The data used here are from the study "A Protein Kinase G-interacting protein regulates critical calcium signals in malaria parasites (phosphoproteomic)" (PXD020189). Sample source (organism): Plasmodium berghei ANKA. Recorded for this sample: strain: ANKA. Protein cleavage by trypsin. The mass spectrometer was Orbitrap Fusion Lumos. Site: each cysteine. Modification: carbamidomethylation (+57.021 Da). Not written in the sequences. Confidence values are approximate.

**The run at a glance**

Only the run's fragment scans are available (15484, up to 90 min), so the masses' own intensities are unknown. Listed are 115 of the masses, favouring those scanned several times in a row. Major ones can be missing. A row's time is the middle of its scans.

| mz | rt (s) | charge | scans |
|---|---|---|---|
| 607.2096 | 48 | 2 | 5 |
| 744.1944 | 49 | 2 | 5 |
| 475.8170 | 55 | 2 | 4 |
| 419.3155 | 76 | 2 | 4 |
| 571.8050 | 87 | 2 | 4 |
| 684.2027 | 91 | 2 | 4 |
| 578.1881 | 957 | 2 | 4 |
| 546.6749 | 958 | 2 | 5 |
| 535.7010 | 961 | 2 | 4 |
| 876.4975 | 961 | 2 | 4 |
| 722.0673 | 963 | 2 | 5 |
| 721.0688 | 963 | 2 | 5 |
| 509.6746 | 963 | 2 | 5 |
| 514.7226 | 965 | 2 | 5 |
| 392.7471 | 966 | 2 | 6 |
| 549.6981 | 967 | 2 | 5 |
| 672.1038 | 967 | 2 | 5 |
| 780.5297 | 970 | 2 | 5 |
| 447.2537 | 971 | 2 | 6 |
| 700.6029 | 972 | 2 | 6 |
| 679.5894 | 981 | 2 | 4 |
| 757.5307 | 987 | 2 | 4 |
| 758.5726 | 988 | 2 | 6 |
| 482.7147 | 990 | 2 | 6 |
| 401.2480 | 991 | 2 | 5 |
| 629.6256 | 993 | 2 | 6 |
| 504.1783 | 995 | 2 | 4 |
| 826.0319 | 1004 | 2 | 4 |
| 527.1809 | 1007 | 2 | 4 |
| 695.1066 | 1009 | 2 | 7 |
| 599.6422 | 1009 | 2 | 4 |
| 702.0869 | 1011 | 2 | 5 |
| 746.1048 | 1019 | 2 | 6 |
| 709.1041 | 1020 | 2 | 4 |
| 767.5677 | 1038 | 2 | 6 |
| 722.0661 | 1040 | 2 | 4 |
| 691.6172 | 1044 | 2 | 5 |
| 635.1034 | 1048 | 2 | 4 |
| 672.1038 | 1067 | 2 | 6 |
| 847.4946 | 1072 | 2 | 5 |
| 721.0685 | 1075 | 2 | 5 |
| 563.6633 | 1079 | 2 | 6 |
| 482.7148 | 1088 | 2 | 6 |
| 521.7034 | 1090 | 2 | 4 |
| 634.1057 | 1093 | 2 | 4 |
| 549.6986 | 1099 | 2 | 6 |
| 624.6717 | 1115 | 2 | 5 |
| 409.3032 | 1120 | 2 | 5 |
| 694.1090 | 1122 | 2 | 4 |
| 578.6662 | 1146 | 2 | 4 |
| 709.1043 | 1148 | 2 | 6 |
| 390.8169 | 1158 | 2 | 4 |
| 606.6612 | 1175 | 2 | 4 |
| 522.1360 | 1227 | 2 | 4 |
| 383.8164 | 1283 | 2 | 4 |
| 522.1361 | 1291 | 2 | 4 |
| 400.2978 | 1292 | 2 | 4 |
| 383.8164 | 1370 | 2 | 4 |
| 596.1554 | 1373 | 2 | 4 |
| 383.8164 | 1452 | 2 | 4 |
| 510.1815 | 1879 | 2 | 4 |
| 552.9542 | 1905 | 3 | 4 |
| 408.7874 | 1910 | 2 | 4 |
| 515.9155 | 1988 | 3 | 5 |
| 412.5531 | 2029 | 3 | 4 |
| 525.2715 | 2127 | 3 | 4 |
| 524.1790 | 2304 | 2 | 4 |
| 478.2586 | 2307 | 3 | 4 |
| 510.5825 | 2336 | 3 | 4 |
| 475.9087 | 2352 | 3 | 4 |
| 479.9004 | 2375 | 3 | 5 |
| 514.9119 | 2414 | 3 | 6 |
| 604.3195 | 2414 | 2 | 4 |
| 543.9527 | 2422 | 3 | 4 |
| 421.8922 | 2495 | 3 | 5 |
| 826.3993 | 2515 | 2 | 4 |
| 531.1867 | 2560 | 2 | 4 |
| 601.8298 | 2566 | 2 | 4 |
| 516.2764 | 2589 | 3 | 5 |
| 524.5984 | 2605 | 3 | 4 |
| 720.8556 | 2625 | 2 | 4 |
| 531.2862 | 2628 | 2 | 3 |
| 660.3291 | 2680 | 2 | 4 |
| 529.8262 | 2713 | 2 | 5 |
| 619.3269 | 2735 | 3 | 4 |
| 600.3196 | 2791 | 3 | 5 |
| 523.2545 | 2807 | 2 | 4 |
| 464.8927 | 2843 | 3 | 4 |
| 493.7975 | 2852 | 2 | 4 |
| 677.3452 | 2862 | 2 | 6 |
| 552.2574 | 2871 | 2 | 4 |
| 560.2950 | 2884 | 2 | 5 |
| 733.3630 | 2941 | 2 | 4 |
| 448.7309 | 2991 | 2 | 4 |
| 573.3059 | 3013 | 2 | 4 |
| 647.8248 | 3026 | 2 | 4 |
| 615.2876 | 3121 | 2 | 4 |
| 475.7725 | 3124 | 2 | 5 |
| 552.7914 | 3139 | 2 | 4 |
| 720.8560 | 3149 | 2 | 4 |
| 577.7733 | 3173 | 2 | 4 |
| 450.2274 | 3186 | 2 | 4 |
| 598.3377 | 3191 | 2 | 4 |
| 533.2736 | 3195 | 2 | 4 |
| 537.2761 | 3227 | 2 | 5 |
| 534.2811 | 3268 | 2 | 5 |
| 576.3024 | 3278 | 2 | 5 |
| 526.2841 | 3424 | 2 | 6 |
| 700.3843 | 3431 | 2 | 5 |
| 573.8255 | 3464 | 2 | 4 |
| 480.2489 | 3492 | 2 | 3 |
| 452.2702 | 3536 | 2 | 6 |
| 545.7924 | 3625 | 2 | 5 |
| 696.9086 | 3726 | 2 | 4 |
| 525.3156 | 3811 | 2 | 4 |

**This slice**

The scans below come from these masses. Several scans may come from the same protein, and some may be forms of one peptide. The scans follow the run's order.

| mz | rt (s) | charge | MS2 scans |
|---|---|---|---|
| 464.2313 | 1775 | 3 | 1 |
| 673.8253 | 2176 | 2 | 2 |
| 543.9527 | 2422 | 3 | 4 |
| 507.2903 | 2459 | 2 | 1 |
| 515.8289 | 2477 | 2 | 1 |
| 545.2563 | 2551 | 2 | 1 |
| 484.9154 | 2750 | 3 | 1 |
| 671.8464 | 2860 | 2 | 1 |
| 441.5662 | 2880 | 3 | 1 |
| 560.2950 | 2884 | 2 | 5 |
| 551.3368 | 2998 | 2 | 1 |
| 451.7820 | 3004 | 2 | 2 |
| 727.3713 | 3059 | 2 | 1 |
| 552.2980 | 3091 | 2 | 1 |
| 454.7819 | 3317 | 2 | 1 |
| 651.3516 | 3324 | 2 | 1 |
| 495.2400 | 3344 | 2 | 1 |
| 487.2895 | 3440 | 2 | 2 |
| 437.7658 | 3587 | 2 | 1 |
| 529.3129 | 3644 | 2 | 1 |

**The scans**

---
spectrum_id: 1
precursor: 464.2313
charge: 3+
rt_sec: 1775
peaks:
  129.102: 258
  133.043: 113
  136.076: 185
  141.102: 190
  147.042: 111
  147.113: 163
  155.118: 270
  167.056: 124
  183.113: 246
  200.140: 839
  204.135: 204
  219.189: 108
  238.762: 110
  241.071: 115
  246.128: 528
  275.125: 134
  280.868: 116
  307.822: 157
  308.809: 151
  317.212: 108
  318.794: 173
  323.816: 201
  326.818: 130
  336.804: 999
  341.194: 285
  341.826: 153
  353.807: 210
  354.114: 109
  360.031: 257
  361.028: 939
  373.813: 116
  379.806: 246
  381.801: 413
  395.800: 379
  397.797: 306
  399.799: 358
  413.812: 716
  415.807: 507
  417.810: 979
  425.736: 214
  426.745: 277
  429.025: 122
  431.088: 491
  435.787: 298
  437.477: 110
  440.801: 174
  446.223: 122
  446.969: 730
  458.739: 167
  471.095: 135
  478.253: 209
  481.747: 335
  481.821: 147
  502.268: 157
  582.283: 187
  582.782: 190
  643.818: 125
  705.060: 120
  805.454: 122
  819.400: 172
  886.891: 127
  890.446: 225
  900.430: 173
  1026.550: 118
Rank 1: NICIAGHFHHGK
Estimated probability: 90%
Protein: U5 small nuclear ribonucleoprotein component, putative (PBANKA_1202200, A0A509AMZ9)
Peak assignments: 129.102 y1-H2O, 133.043 immonium C(cam), 147.113 y1, 200.140 a2, 204.135 y2, 341.194 y3, 478.253 y4, 502.268 y9(2+), 582.283 y10(2+), 582.782 y10(2+) iso1, 819.400 y7, 890.446 y8

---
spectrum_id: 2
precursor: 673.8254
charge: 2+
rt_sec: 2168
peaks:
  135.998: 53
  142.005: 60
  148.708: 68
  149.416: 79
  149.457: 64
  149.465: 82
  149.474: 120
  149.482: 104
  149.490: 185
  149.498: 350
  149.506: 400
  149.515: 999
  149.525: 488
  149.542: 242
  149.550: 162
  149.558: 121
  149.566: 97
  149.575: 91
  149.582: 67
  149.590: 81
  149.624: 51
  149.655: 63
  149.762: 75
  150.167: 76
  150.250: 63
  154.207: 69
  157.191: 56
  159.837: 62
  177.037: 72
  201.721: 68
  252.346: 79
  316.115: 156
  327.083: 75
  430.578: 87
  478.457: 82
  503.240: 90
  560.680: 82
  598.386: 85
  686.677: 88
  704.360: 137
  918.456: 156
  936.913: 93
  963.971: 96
Rank 1: (ac)-SEGLDVDNAKEK
Estimated probability: 90%
Protein: FACT complex subunit (PBANKA_1232200, A0A509ANT9)
Peak assignments: 316.115 b3, 704.360 y6, 918.456 y8

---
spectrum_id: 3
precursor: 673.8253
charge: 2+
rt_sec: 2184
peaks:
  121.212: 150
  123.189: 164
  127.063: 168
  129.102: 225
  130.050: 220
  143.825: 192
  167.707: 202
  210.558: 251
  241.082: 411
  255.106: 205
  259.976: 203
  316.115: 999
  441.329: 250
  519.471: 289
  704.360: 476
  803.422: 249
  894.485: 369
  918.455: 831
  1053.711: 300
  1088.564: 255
The same precursor as scan 2 and at about the same time. The peaks in common include scan 2's b3, y6 and y8.
Rank 1: (ac)-SEGLDVDNAKEK
Estimated probability: 99%
Protein: FACT complex subunit (PBANKA_1232200, A0A509ANT9)
Peak assignments: 129.102 y1-H2O, 130.050 b1, 241.082 b2-H2O, 316.115 b3, 704.360 y6, 803.422 y7, 918.455 y8, 1088.564 y10

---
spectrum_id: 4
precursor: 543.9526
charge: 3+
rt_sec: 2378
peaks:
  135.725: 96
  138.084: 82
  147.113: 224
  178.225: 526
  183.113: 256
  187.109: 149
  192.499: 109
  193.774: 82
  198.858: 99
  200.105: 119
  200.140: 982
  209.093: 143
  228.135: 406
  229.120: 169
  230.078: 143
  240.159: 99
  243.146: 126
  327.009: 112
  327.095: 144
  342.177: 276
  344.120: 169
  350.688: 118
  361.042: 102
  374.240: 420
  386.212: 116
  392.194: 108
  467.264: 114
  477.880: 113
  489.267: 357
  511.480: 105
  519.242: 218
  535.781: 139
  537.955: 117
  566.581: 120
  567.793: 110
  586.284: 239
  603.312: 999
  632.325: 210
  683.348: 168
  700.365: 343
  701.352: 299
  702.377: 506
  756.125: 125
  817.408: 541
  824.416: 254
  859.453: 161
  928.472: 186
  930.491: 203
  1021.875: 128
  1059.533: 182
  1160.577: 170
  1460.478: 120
Rank 1: NLNKTEIDVNN(deam)NIK
Estimated probability: 90%
Lower-ranked matches: NLNKTEIDVNNN(deam)IK (5%)
Positional isomers that this scan does not fully resolve.
Protein: FACT complex subunit (PBANKA_1232200, A0A509ANT9)
Peak assignments for the leading candidate: 147.113 y1, 200.140 a2, 228.135 b2, 229.120 internal-ID, 230.078 internal-NN(deam), 243.146 internal-NK, 342.177 b3, 344.120 internal-NN(deam)N, 350.688 b6(2+), 374.240 y3, 489.267 y4, 537.955 parent-H2O(3+), 586.284 y5-NH3, 603.312 y5, 700.365 b6, 702.377 y6, 817.408 y7, 928.472 b8, 930.491 y8, 1059.533 y9, 1160.577 y10

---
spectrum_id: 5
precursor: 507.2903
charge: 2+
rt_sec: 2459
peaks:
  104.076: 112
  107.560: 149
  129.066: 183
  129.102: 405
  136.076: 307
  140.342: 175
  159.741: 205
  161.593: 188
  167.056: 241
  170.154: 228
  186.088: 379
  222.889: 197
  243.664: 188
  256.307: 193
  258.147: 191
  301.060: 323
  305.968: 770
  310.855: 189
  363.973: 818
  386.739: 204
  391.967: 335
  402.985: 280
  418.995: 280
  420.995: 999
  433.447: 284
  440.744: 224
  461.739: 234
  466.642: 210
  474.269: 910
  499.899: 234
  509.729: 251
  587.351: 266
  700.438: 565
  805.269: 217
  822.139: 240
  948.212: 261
Rank 1: GAGQIIPTTR
Estimated probability: 99%
Protein: U5 small nuclear ribonucleoprotein component, putative (PBANKA_1202200, A0A509AMZ9)
Peak assignments: 129.066 b2, 186.088 b3, 474.269 y4, 587.351 y5, 700.438 y6

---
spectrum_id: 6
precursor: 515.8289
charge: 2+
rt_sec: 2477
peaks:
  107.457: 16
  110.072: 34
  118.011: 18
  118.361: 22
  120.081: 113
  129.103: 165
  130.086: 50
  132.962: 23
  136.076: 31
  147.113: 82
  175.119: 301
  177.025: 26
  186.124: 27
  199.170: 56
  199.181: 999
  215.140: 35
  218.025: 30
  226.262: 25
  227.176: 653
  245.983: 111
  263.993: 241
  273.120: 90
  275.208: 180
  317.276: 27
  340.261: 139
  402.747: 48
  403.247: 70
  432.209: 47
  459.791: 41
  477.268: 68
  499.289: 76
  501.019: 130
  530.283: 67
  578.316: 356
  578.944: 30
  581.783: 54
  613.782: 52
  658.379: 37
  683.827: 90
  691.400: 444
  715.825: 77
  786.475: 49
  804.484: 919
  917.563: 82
Rank 1: LIILTSDKK
Estimated probability: 99%
Protein: FACT complex subunit (PBANKA_1232200, A0A509ANT9)
Peak assignments: 129.103 y1-H2O, 130.086 y1-NH3, 147.113 y1, 199.181 a2, 215.140 internal-LT, 227.176 b2, 275.208 y2, 340.261 b3, 402.747 y7(2+), 432.209 internal-TSDK, 477.268 y4, 578.316 y5, 691.400 y6, 786.475 y7-H2O, 804.484 y7, 917.563 y8

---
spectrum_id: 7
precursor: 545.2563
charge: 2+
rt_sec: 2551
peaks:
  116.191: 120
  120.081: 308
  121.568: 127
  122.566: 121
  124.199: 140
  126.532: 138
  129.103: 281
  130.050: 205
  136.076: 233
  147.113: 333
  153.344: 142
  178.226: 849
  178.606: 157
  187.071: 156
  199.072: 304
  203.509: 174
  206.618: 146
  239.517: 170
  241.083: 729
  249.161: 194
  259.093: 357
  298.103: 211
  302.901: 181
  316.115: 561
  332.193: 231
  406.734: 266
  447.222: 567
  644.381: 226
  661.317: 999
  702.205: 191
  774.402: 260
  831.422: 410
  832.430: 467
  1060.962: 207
Compared with scan 3, the neutral mass is about 257.14 Da lighter. Recurring here: scan 3's b1 and b3. Shifted by that mass: scan 3's y6 to 447.222 (y4 here), y8 to 661.317 (y6 here), y10 to 831.422 (y8 here).
Rank 1: (ac)-SEGLDVDNAK
Estimated probability: 99%
Protein: FACT complex subunit (PBANKA_1232200, A0A509ANT9)
Peak assignments: 129.103 y1-H2O, 130.050 b1, 147.113 y1, 187.071 internal-EG, 241.083 b2-H2O, 259.093 b2, 298.103 b3-H2O, 316.115 b3, 332.193 y3, 447.222 y4, 661.317 y6, 774.402 y7, 831.422 y8

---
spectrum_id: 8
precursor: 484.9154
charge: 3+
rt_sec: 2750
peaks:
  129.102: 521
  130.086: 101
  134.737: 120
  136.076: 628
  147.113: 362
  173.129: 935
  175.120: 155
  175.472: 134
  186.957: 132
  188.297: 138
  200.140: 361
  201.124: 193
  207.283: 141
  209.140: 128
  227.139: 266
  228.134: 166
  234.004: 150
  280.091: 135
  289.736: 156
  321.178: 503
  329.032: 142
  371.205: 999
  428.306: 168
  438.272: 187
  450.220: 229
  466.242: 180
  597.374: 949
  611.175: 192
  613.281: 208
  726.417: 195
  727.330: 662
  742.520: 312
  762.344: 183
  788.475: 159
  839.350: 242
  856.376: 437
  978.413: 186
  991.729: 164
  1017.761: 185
Rank 1: RVDLLENYESSK
Estimated probability: 99%
Protein: U5 small nuclear ribonucleoprotein component, putative (PBANKA_1202200, A0A509AMZ9)
Peak assignments: 129.102 y1-H2O, 130.086 y1-NH3, 136.076 immonium Y, 147.113 y1, 321.178 y3, 371.205 b3, 450.220 y4, 597.374 b5, 613.281 y5, 726.417 b6, 727.330 y6, 839.350 y7-NH3, 856.376 y7

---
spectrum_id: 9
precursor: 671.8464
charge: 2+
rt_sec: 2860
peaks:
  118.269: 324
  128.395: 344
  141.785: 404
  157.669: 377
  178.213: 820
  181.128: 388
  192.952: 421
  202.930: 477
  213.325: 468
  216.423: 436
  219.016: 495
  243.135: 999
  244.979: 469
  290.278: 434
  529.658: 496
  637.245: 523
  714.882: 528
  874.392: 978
Rank 1: IELLNSPDENAK
Estimated probability: 55%
Protein: Eukaryotic translation initiation factor 3 subunit L (PBANKA_0110400, A0A509AGW5), if the peptide is right
Peak assignments: 243.135 b2, 874.392 y8

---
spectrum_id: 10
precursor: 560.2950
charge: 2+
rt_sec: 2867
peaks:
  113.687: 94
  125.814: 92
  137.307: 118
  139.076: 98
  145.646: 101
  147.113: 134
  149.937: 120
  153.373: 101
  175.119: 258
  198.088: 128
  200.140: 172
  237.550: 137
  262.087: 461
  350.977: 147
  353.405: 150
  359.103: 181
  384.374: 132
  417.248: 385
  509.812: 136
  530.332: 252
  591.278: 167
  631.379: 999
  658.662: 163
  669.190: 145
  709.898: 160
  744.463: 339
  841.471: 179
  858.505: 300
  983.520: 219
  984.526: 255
Rank 1: M(ox)NNITILER
Estimated probability: 99%
Protein: FACT complex subunit (PBANKA_1232200, A0A509ANT9)
Peak assignments: 175.119 y1, 198.088 b2-CH4SO, 262.087 b2, 359.103 b3-NH3, 417.248 y3, 530.332 y4, 631.379 y5, 744.463 y6, 841.471 y7-NH3, 858.505 y7

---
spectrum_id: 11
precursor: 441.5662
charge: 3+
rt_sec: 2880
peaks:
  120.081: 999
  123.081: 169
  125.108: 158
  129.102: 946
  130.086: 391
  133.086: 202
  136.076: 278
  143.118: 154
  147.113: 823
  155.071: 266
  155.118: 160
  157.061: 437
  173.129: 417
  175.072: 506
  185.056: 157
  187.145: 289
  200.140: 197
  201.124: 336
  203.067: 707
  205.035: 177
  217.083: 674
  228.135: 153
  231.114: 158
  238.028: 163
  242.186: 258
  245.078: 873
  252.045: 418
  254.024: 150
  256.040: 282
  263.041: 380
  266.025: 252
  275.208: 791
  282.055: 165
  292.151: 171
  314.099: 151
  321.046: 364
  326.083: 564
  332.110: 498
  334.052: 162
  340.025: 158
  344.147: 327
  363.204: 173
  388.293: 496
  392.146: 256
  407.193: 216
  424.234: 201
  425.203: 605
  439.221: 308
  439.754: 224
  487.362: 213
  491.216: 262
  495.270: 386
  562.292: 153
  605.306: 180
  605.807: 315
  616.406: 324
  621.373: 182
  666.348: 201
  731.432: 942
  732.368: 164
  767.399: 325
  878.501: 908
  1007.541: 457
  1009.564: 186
Rank 1: LSDEFDEVIKK
Estimated probability: 99%
Protein: U5 small nuclear ribonucleoprotein component, putative (PBANKA_1202200, A0A509AMZ9)
Peak assignments: 120.081 immonium F, 129.102 y1-H2O, 130.086 y1-NH3, 147.113 y1, 173.129 a2, 201.124 b2, 275.208 y2, 314.099 internal-SDE-H2O, 332.110 internal-SDE, 344.147 internal-DEV, 388.293 y3, 392.146 internal-DEF, 439.754 y7(2+), 487.362 y4, 491.216 internal-FDEV, 495.270 y8-H2O(2+), 605.306 y10(2+), 616.406 y5, 731.432 y6, 878.501 y7, 1007.541 y8

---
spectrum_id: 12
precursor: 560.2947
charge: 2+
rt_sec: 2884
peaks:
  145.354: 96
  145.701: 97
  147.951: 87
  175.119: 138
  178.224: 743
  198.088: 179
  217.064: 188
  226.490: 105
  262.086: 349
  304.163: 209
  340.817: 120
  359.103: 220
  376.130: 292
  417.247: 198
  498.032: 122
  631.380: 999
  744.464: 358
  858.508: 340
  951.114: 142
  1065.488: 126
Same precursor as scan 10 and at about the same time. The peaks in common include scan 10's b2, y1, y3, y5, y6 and y7.
Rank 1: M(ox)NNITILER
Estimated probability: 99%
Protein: FACT complex subunit (PBANKA_1232200, A0A509ANT9)
Peak assignments: 175.119 y1, 198.088 b2-CH4SO, 262.086 b2, 304.163 y2, 359.103 b3-NH3, 376.130 b3, 417.247 y3, 631.380 y5, 744.464 y6, 858.508 y7

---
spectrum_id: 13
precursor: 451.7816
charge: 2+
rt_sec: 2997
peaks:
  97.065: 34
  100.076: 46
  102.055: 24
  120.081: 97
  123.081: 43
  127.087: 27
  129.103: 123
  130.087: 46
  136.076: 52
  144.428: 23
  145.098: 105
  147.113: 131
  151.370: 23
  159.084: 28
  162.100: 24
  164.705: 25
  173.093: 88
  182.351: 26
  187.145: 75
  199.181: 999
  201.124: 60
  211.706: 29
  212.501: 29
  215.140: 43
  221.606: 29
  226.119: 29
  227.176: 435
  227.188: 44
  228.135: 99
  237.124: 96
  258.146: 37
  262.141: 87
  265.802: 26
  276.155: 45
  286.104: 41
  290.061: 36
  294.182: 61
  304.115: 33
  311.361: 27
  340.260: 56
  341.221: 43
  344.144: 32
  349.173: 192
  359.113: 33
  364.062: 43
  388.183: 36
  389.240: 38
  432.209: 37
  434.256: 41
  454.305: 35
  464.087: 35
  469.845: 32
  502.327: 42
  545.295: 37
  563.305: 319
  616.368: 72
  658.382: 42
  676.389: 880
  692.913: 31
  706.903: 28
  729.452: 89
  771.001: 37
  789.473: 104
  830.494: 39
Against scan 6, the neutral mass is about 128.09 Da lighter. The peaks in common include scan 6's b2, b3 and y1. Moved by the same mass: scan 6's y4 to 349.173 (y3 here), y6 to 563.305 (y5 here), y7 to 676.389 (y6 here), y8 to 789.473 (y7 here).
Rank 1: LIILTSDK
Estimated probability: 99%
Protein: FACT complex subunit (PBANKA_1232200, A0A509ANT9)
Peak assignments: 129.103 y1-H2O, 130.087 y1-NH3, 147.113 y1, 187.145 internal-LT-CO, 199.181 a2, 215.140 internal-LT, 227.176 b2, 262.141 y2, 286.104 internal-TSD-H2O, 304.115 internal-TSD, 340.260 b3, 349.173 y3, 432.209 y4-H2O, 545.295 y5-H2O, 563.305 y5, 658.382 y6-H2O, 676.389 y6, 789.473 y7

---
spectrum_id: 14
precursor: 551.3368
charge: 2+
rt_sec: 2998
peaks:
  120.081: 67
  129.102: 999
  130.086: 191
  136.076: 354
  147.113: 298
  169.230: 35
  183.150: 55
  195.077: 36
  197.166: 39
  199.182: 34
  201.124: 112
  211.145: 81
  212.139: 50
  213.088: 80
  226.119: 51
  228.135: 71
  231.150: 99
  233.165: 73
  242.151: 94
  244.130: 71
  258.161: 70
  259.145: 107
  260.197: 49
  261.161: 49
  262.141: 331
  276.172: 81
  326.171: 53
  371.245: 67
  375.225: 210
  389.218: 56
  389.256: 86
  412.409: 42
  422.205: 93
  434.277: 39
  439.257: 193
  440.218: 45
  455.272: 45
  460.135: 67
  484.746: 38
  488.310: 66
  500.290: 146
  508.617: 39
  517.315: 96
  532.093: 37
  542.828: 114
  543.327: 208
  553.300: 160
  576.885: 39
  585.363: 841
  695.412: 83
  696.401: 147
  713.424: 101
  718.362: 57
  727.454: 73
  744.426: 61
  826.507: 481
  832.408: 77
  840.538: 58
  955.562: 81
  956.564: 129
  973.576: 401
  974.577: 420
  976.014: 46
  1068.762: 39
Rank 1: KFLQPLLDK
Estimated probability: 99%
Protein: FACT complex subunit (PBANKA_1232200, A0A509ANT9)
Peak assignments: 120.081 immonium F, 129.102 y1-H2O, 130.086 y1-NH3, 147.113 y1, 183.150 internal-PL-CO, 211.145 internal-PL, 226.119 internal-QP, 233.165 internal-FL-CO, 242.151 internal-LQ, 244.130 y2-H2O, 258.161 b2-H2O, 259.145 b2-NH3, 261.161 internal-FL, 262.141 y2, 276.172 b2, 371.245 b3-H2O, 375.225 y3, 389.218 internal-FLQ, 389.256 b3, 439.257 internal-PLLD, 488.310 y4, 500.290 b4-NH3, 517.315 b4, 542.828 parent-NH3(2+), 585.363 y5, 695.412 y6-H2O, 696.401 y6-NH3, 713.424 y6, 727.454 b6, 826.507 y7, 840.538 b7, 955.562 b8, 973.576 y8, 974.577 y8 iso1

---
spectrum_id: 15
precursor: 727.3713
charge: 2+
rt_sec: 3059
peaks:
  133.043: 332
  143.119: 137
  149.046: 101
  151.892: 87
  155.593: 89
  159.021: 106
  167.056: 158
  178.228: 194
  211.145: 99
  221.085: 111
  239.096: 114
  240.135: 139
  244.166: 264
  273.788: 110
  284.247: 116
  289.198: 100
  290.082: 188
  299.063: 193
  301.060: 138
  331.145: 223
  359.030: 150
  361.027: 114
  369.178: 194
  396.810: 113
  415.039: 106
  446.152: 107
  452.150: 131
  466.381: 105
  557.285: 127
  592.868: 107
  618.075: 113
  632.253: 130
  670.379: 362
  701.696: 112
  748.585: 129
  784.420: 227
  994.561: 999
Rank 1: VACEPINPSELPK
Estimated probability: 90%
Protein: U5 small nuclear ribonucleoprotein component, putative (PBANKA_1202200, A0A509AMZ9)
Peak assignments: 133.043 immonium C(cam), 143.119 a2, 244.166 y2, 331.145 b3, 670.379 y6, 784.420 y7, 994.561 y9

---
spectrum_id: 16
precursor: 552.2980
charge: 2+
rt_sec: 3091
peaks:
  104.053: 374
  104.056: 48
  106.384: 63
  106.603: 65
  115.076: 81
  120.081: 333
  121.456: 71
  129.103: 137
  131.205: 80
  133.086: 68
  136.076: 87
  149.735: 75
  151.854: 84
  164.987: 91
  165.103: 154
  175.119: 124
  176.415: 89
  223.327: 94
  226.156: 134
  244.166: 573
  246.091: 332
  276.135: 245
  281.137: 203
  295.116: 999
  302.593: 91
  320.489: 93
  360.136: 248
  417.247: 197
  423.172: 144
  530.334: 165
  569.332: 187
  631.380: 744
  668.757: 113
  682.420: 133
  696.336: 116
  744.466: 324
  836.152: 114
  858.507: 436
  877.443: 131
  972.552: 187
Against scan 12, the neutral mass is about 15.99 Da lighter. Recurring here: that scan's y1, y3, y5, y6 and y7. Shifted by that mass: scan 12's b2 to 246.091, b3 to 360.136.
Rank 1: MNNITILER
Estimated probability: 99%
Protein: FACT complex subunit (PBANKA_1232200, A0A509ANT9)
Peak assignments: 104.053 immonium M, 175.119 y1, 246.091 b2, 360.136 b3, 417.247 y3, 530.334 y4, 631.380 y5, 744.466 y6, 858.507 y7, 972.552 y8

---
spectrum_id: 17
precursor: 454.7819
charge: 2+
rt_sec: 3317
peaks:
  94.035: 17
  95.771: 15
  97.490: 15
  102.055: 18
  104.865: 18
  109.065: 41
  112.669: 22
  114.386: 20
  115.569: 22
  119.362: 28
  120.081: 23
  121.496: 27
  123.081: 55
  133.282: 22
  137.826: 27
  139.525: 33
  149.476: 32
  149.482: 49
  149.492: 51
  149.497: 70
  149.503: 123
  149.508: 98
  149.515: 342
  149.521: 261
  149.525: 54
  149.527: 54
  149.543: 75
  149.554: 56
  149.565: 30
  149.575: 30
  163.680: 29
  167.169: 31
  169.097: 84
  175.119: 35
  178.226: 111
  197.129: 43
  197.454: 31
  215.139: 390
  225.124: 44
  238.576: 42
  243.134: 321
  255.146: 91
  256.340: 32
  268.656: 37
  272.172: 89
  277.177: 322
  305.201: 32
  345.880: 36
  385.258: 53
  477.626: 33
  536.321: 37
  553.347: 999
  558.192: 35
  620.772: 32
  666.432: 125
Rank 1: EIIPAIPR
Estimated probability: 99%
Protein: Origin recognition complex subunit 5, putative (PBANKA_0312500, A0A509ADH7)
Peak assignments: 102.055 a1, 169.097 internal-PA, 175.119 y1, 215.139 a2, 225.124 b2-H2O, 243.134 b2, 255.146 y2-NH3, 272.172 y2, 277.177 y5(2+), 385.258 y3, 536.321 y5-NH3, 553.347 y5, 666.432 y6

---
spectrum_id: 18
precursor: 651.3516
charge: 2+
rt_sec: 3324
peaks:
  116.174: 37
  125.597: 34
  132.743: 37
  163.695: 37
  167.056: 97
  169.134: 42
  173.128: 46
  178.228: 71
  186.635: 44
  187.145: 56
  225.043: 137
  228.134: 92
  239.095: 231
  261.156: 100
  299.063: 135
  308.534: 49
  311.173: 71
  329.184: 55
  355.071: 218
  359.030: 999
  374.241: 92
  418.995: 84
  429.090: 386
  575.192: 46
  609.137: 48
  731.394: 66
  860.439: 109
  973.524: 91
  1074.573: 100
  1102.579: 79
Rank 1: LNTLEDELINK
Estimated probability: 99%
Protein: ORC1/DEAH AAA+ ATPase domain-containing protein (PBANKA_1102900, A0A509AKE7)
Peak assignments: 228.134 b2, 261.156 y2, 311.173 b3-H2O, 329.184 b3, 374.241 y3, 731.394 y6, 860.439 y7, 973.524 y8, 1074.573 y9

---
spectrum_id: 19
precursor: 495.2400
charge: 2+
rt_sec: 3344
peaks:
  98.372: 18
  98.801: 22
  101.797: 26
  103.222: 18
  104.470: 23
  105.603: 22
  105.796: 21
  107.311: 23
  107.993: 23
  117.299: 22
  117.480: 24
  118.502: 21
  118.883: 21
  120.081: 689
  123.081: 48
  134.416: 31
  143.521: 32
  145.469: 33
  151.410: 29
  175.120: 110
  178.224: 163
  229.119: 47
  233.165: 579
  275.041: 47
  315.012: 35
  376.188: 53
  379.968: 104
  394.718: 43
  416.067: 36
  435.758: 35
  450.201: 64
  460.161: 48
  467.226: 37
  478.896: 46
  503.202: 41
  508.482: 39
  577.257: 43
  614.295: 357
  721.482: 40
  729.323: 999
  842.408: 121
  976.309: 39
Rank 1: FIDFYER
Estimated probability: 99%
Protein: ORC1/DEAH AAA+ ATPase domain-containing protein (PBANKA_1102900, A0A509AKE7)
Peak assignments: 120.081 immonium F, 175.120 y1, 229.119 internal-ID, 233.165 a2, 376.188 b3, 450.201 y3-NH3, 467.226 y3, 614.295 y4, 729.323 y5, 842.408 y6

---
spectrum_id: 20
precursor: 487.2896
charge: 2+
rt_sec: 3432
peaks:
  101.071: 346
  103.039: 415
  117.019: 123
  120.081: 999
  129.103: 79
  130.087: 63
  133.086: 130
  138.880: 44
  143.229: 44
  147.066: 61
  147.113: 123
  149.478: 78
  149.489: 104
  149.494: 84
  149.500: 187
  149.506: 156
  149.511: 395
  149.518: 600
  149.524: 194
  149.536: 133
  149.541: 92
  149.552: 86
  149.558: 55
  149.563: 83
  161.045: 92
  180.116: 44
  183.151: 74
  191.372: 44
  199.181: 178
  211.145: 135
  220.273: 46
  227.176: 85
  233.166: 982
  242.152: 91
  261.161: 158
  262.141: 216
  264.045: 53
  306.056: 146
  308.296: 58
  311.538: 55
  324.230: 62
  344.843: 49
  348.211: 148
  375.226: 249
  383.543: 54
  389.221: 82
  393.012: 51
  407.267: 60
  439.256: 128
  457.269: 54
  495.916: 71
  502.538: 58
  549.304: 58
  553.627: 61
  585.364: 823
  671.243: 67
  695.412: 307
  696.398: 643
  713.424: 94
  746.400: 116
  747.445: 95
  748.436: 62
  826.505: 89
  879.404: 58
Against scan 14, the neutral mass is about 128.09 Da lighter. Recurring here: that scan's y1, y2, y3, y5, y6 and y7. Shifted by that mass: scan 14's b3 to 261.161 (b2 here), b4 to 389.221 (b3 here).
Rank 1: FLQPLLDK
Estimated probability: 99%
Protein: FACT complex subunit (PBANKA_1232200, A0A509ANT9)
Peak assignments: 101.071 immonium Q, 120.081 immonium F, 129.103 y1-H2O, 130.087 y1-NH3, 147.113 y1, 183.151 internal-PL-CO, 199.181 internal-LL-CO, 211.145 internal-PL, 227.176 internal-LL, 233.166 a2, 242.152 internal-LQ, 261.161 b2, 262.141 y2, 324.230 internal-PLL, 348.211 y6-H2O(2+), 375.226 y3, 389.221 b3, 439.256 internal-PLLD, 585.364 y5, 695.412 b6-NH3, 696.398 y6-NH3, 713.424 y6, 826.505 y7

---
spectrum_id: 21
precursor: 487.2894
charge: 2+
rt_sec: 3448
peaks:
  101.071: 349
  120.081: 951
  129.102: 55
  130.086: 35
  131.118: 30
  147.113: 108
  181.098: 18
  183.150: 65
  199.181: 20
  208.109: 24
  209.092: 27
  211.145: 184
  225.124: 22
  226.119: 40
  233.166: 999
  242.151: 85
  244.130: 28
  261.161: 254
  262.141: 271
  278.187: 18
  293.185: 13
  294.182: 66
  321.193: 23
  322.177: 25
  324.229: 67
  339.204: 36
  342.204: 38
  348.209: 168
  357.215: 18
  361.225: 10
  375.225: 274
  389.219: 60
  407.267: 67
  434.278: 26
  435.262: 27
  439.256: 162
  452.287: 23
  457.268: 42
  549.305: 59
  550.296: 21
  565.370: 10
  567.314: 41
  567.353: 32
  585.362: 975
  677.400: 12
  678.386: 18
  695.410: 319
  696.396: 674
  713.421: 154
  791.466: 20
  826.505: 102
The same precursor as scan 20 and at about the same time. Shared peaks include that scan's b2, b3, y1, y2, y3, y5, y6 and y7.
Rank 1: FLQPLLDK
Estimated probability: 99%
Protein: FACT complex subunit (PBANKA_1232200, A0A509ANT9)
Peak assignments: 101.071 immonium Q, 120.081 immonium F, 129.102 y1-H2O, 130.086 y1-NH3, 147.113 y1, 183.150 internal-PL-CO, 211.145 internal-PL, 226.119 internal-QP, 233.166 a2, 242.151 internal-LQ, 244.130 y2-H2O, 261.161 b2, 262.141 y2, 293.185 y5(2+), 324.229 internal-PLL, 339.204 internal-LQP, 342.204 internal-LLD, 348.209 y6-H2O(2+), 357.215 y6(2+), 361.225 a3, 375.225 y3, 389.219 b3, 439.256 internal-PLLD, 452.287 internal-LQPL, 567.353 y5-H2O, 585.362 y5, 695.410 b6-NH3, 696.396 y6-NH3, 713.421 y6, 826.505 y7

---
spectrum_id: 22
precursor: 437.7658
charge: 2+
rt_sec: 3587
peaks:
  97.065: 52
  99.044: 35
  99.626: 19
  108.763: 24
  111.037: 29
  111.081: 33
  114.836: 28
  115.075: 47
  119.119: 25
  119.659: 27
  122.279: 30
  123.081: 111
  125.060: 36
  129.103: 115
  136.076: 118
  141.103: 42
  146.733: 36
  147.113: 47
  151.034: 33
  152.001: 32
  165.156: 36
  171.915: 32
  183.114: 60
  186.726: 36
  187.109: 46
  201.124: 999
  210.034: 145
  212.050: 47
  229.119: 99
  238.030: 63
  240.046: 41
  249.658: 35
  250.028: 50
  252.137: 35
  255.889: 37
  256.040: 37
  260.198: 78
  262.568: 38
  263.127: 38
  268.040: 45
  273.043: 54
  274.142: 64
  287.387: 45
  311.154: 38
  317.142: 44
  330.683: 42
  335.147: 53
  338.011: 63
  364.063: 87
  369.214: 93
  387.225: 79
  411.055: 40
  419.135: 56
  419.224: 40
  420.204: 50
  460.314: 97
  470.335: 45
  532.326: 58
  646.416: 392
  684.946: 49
Rank 1: DLSVSLLK
Estimated probability: 25%
Protein: Origin recognition complex subunit 5, putative (PBANKA_0312500, A0A509ADH7), if the peptide is right
Peak assignments: 129.103 y1-H2O, 147.113 y1, 201.124 a2, 229.119 b2, 260.198 y2, 274.142 internal-SVS, 387.225 internal-LSVS, 460.314 y4, 646.416 y6

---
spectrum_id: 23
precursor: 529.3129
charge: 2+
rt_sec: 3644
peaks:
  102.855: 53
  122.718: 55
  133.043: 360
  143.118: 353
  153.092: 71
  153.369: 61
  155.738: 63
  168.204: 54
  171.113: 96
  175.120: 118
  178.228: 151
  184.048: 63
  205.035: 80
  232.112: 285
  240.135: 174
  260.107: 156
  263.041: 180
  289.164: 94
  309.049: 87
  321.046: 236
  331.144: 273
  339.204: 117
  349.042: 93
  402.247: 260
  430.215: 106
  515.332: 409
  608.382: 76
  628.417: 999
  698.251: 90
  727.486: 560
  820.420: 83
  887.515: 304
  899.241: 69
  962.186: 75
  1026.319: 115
Rank 1: GLCVILINR
Estimated probability: 99%
Protein: Origin recognition complex subunit 5, putative (PBANKA_0312500, A0A509ADH7)
Peak assignments: 133.043 immonium C(cam), 143.118 a2, 171.113 b2, 175.120 y1, 232.112 internal-CV-CO, 260.107 internal-CV, 289.164 y2, 331.144 b3, 402.247 y3, 430.215 b4, 515.332 y4, 628.417 y5, 727.486 y6, 887.515 y7

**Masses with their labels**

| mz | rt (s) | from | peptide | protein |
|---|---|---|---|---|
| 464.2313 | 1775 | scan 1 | NICIAGHFHHGK | U5 small nuclear ribonucleoprotein component, putative (A0A509AMZ9) |
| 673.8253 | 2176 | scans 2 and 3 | (ac)-SEGLDVDNAKEK | FACT complex subunit (A0A509ANT9) |
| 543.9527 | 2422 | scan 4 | NLNKTEIDVNN(deam)NIK (site uncertain) | FACT complex subunit (A0A509ANT9) |
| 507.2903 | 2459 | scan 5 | GAGQIIPTTR | U5 small nuclear ribonucleoprotein component, putative (A0A509AMZ9) |
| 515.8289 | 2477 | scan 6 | LIILTSDKK | FACT complex subunit (A0A509ANT9) |
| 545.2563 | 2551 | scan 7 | (ac)-SEGLDVDNAK | FACT complex subunit (A0A509ANT9) |
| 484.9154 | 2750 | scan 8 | RVDLLENYESSK | U5 small nuclear ribonucleoprotein component, putative (A0A509AMZ9) |
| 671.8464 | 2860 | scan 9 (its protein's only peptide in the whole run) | IELLNSPDENAK (uncertain) | Eukaryotic translation initiation factor 3 subunit L (A0A509AGW5), if the peptide is right (rests on one peptide) |
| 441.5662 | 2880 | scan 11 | LSDEFDEVIKK | U5 small nuclear ribonucleoprotein component, putative (A0A509AMZ9) |
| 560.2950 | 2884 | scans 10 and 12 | M(ox)NNITILER | FACT complex subunit (A0A509ANT9) |
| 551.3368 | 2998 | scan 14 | KFLQPLLDK | FACT complex subunit (A0A509ANT9) |
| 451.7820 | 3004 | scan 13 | LIILTSDK | FACT complex subunit (A0A509ANT9) |
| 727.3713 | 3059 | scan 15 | VACEPINPSELPK | U5 small nuclear ribonucleoprotein component, putative (A0A509AMZ9) |
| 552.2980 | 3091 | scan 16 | MNNITILER | FACT complex subunit (A0A509ANT9) |
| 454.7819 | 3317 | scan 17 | EIIPAIPR | Origin recognition complex subunit 5, putative (A0A509ADH7) |
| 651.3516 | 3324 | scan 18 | LNTLEDELINK | ORC1/DEAH AAA+ ATPase domain-containing protein (A0A509AKE7) |
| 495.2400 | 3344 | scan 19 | FIDFYER | ORC1/DEAH AAA+ ATPase domain-containing protein (A0A509AKE7) |
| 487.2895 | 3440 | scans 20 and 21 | FLQPLLDK | FACT complex subunit (A0A509ANT9) |
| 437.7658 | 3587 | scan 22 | DLSVSLLK (only a guess) | Origin recognition complex subunit 5, putative (A0A509ADH7), if the peptide is right |
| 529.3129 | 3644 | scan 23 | GLCVILINR | Origin recognition complex subunit 5, putative (A0A509ADH7) |

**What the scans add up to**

- Scans 1, 5, 8, 11 and 15: 5 peptides of U5 small nuclear ribonucleoprotein component, putative (PBANKA_1202200, A0A509AMZ9). These scans cover residues 161-172, 214-224, 742-754, 885-896 and 1028-1037 of its 1193 residues.
- Scans 2, 3, 4, 6, 7, 10, 12, 13, 14, 16, 20 and 21: 8 peptides of FACT complex subunit (PBANKA_1232200, A0A509ANT9). These scans cover residues 2-13, 77-85, 87-104 and 150-163 of its 1096 residues.
- Scans 17 and 23: 2 peptides of Origin recognition complex subunit 5, putative (PBANKA_0312500, A0A509ADH7). These scans cover residues 165-172 and 439-447 of its 815 residues. Scan 22 may belong here too.
- Scans 18 and 19: 2 peptides of ORC1/DEAH AAA+ ATPase domain-containing protein (PBANKA_1102900, A0A509AKE7). These scans cover residues 119-125 and 368-378 of its 869 residues.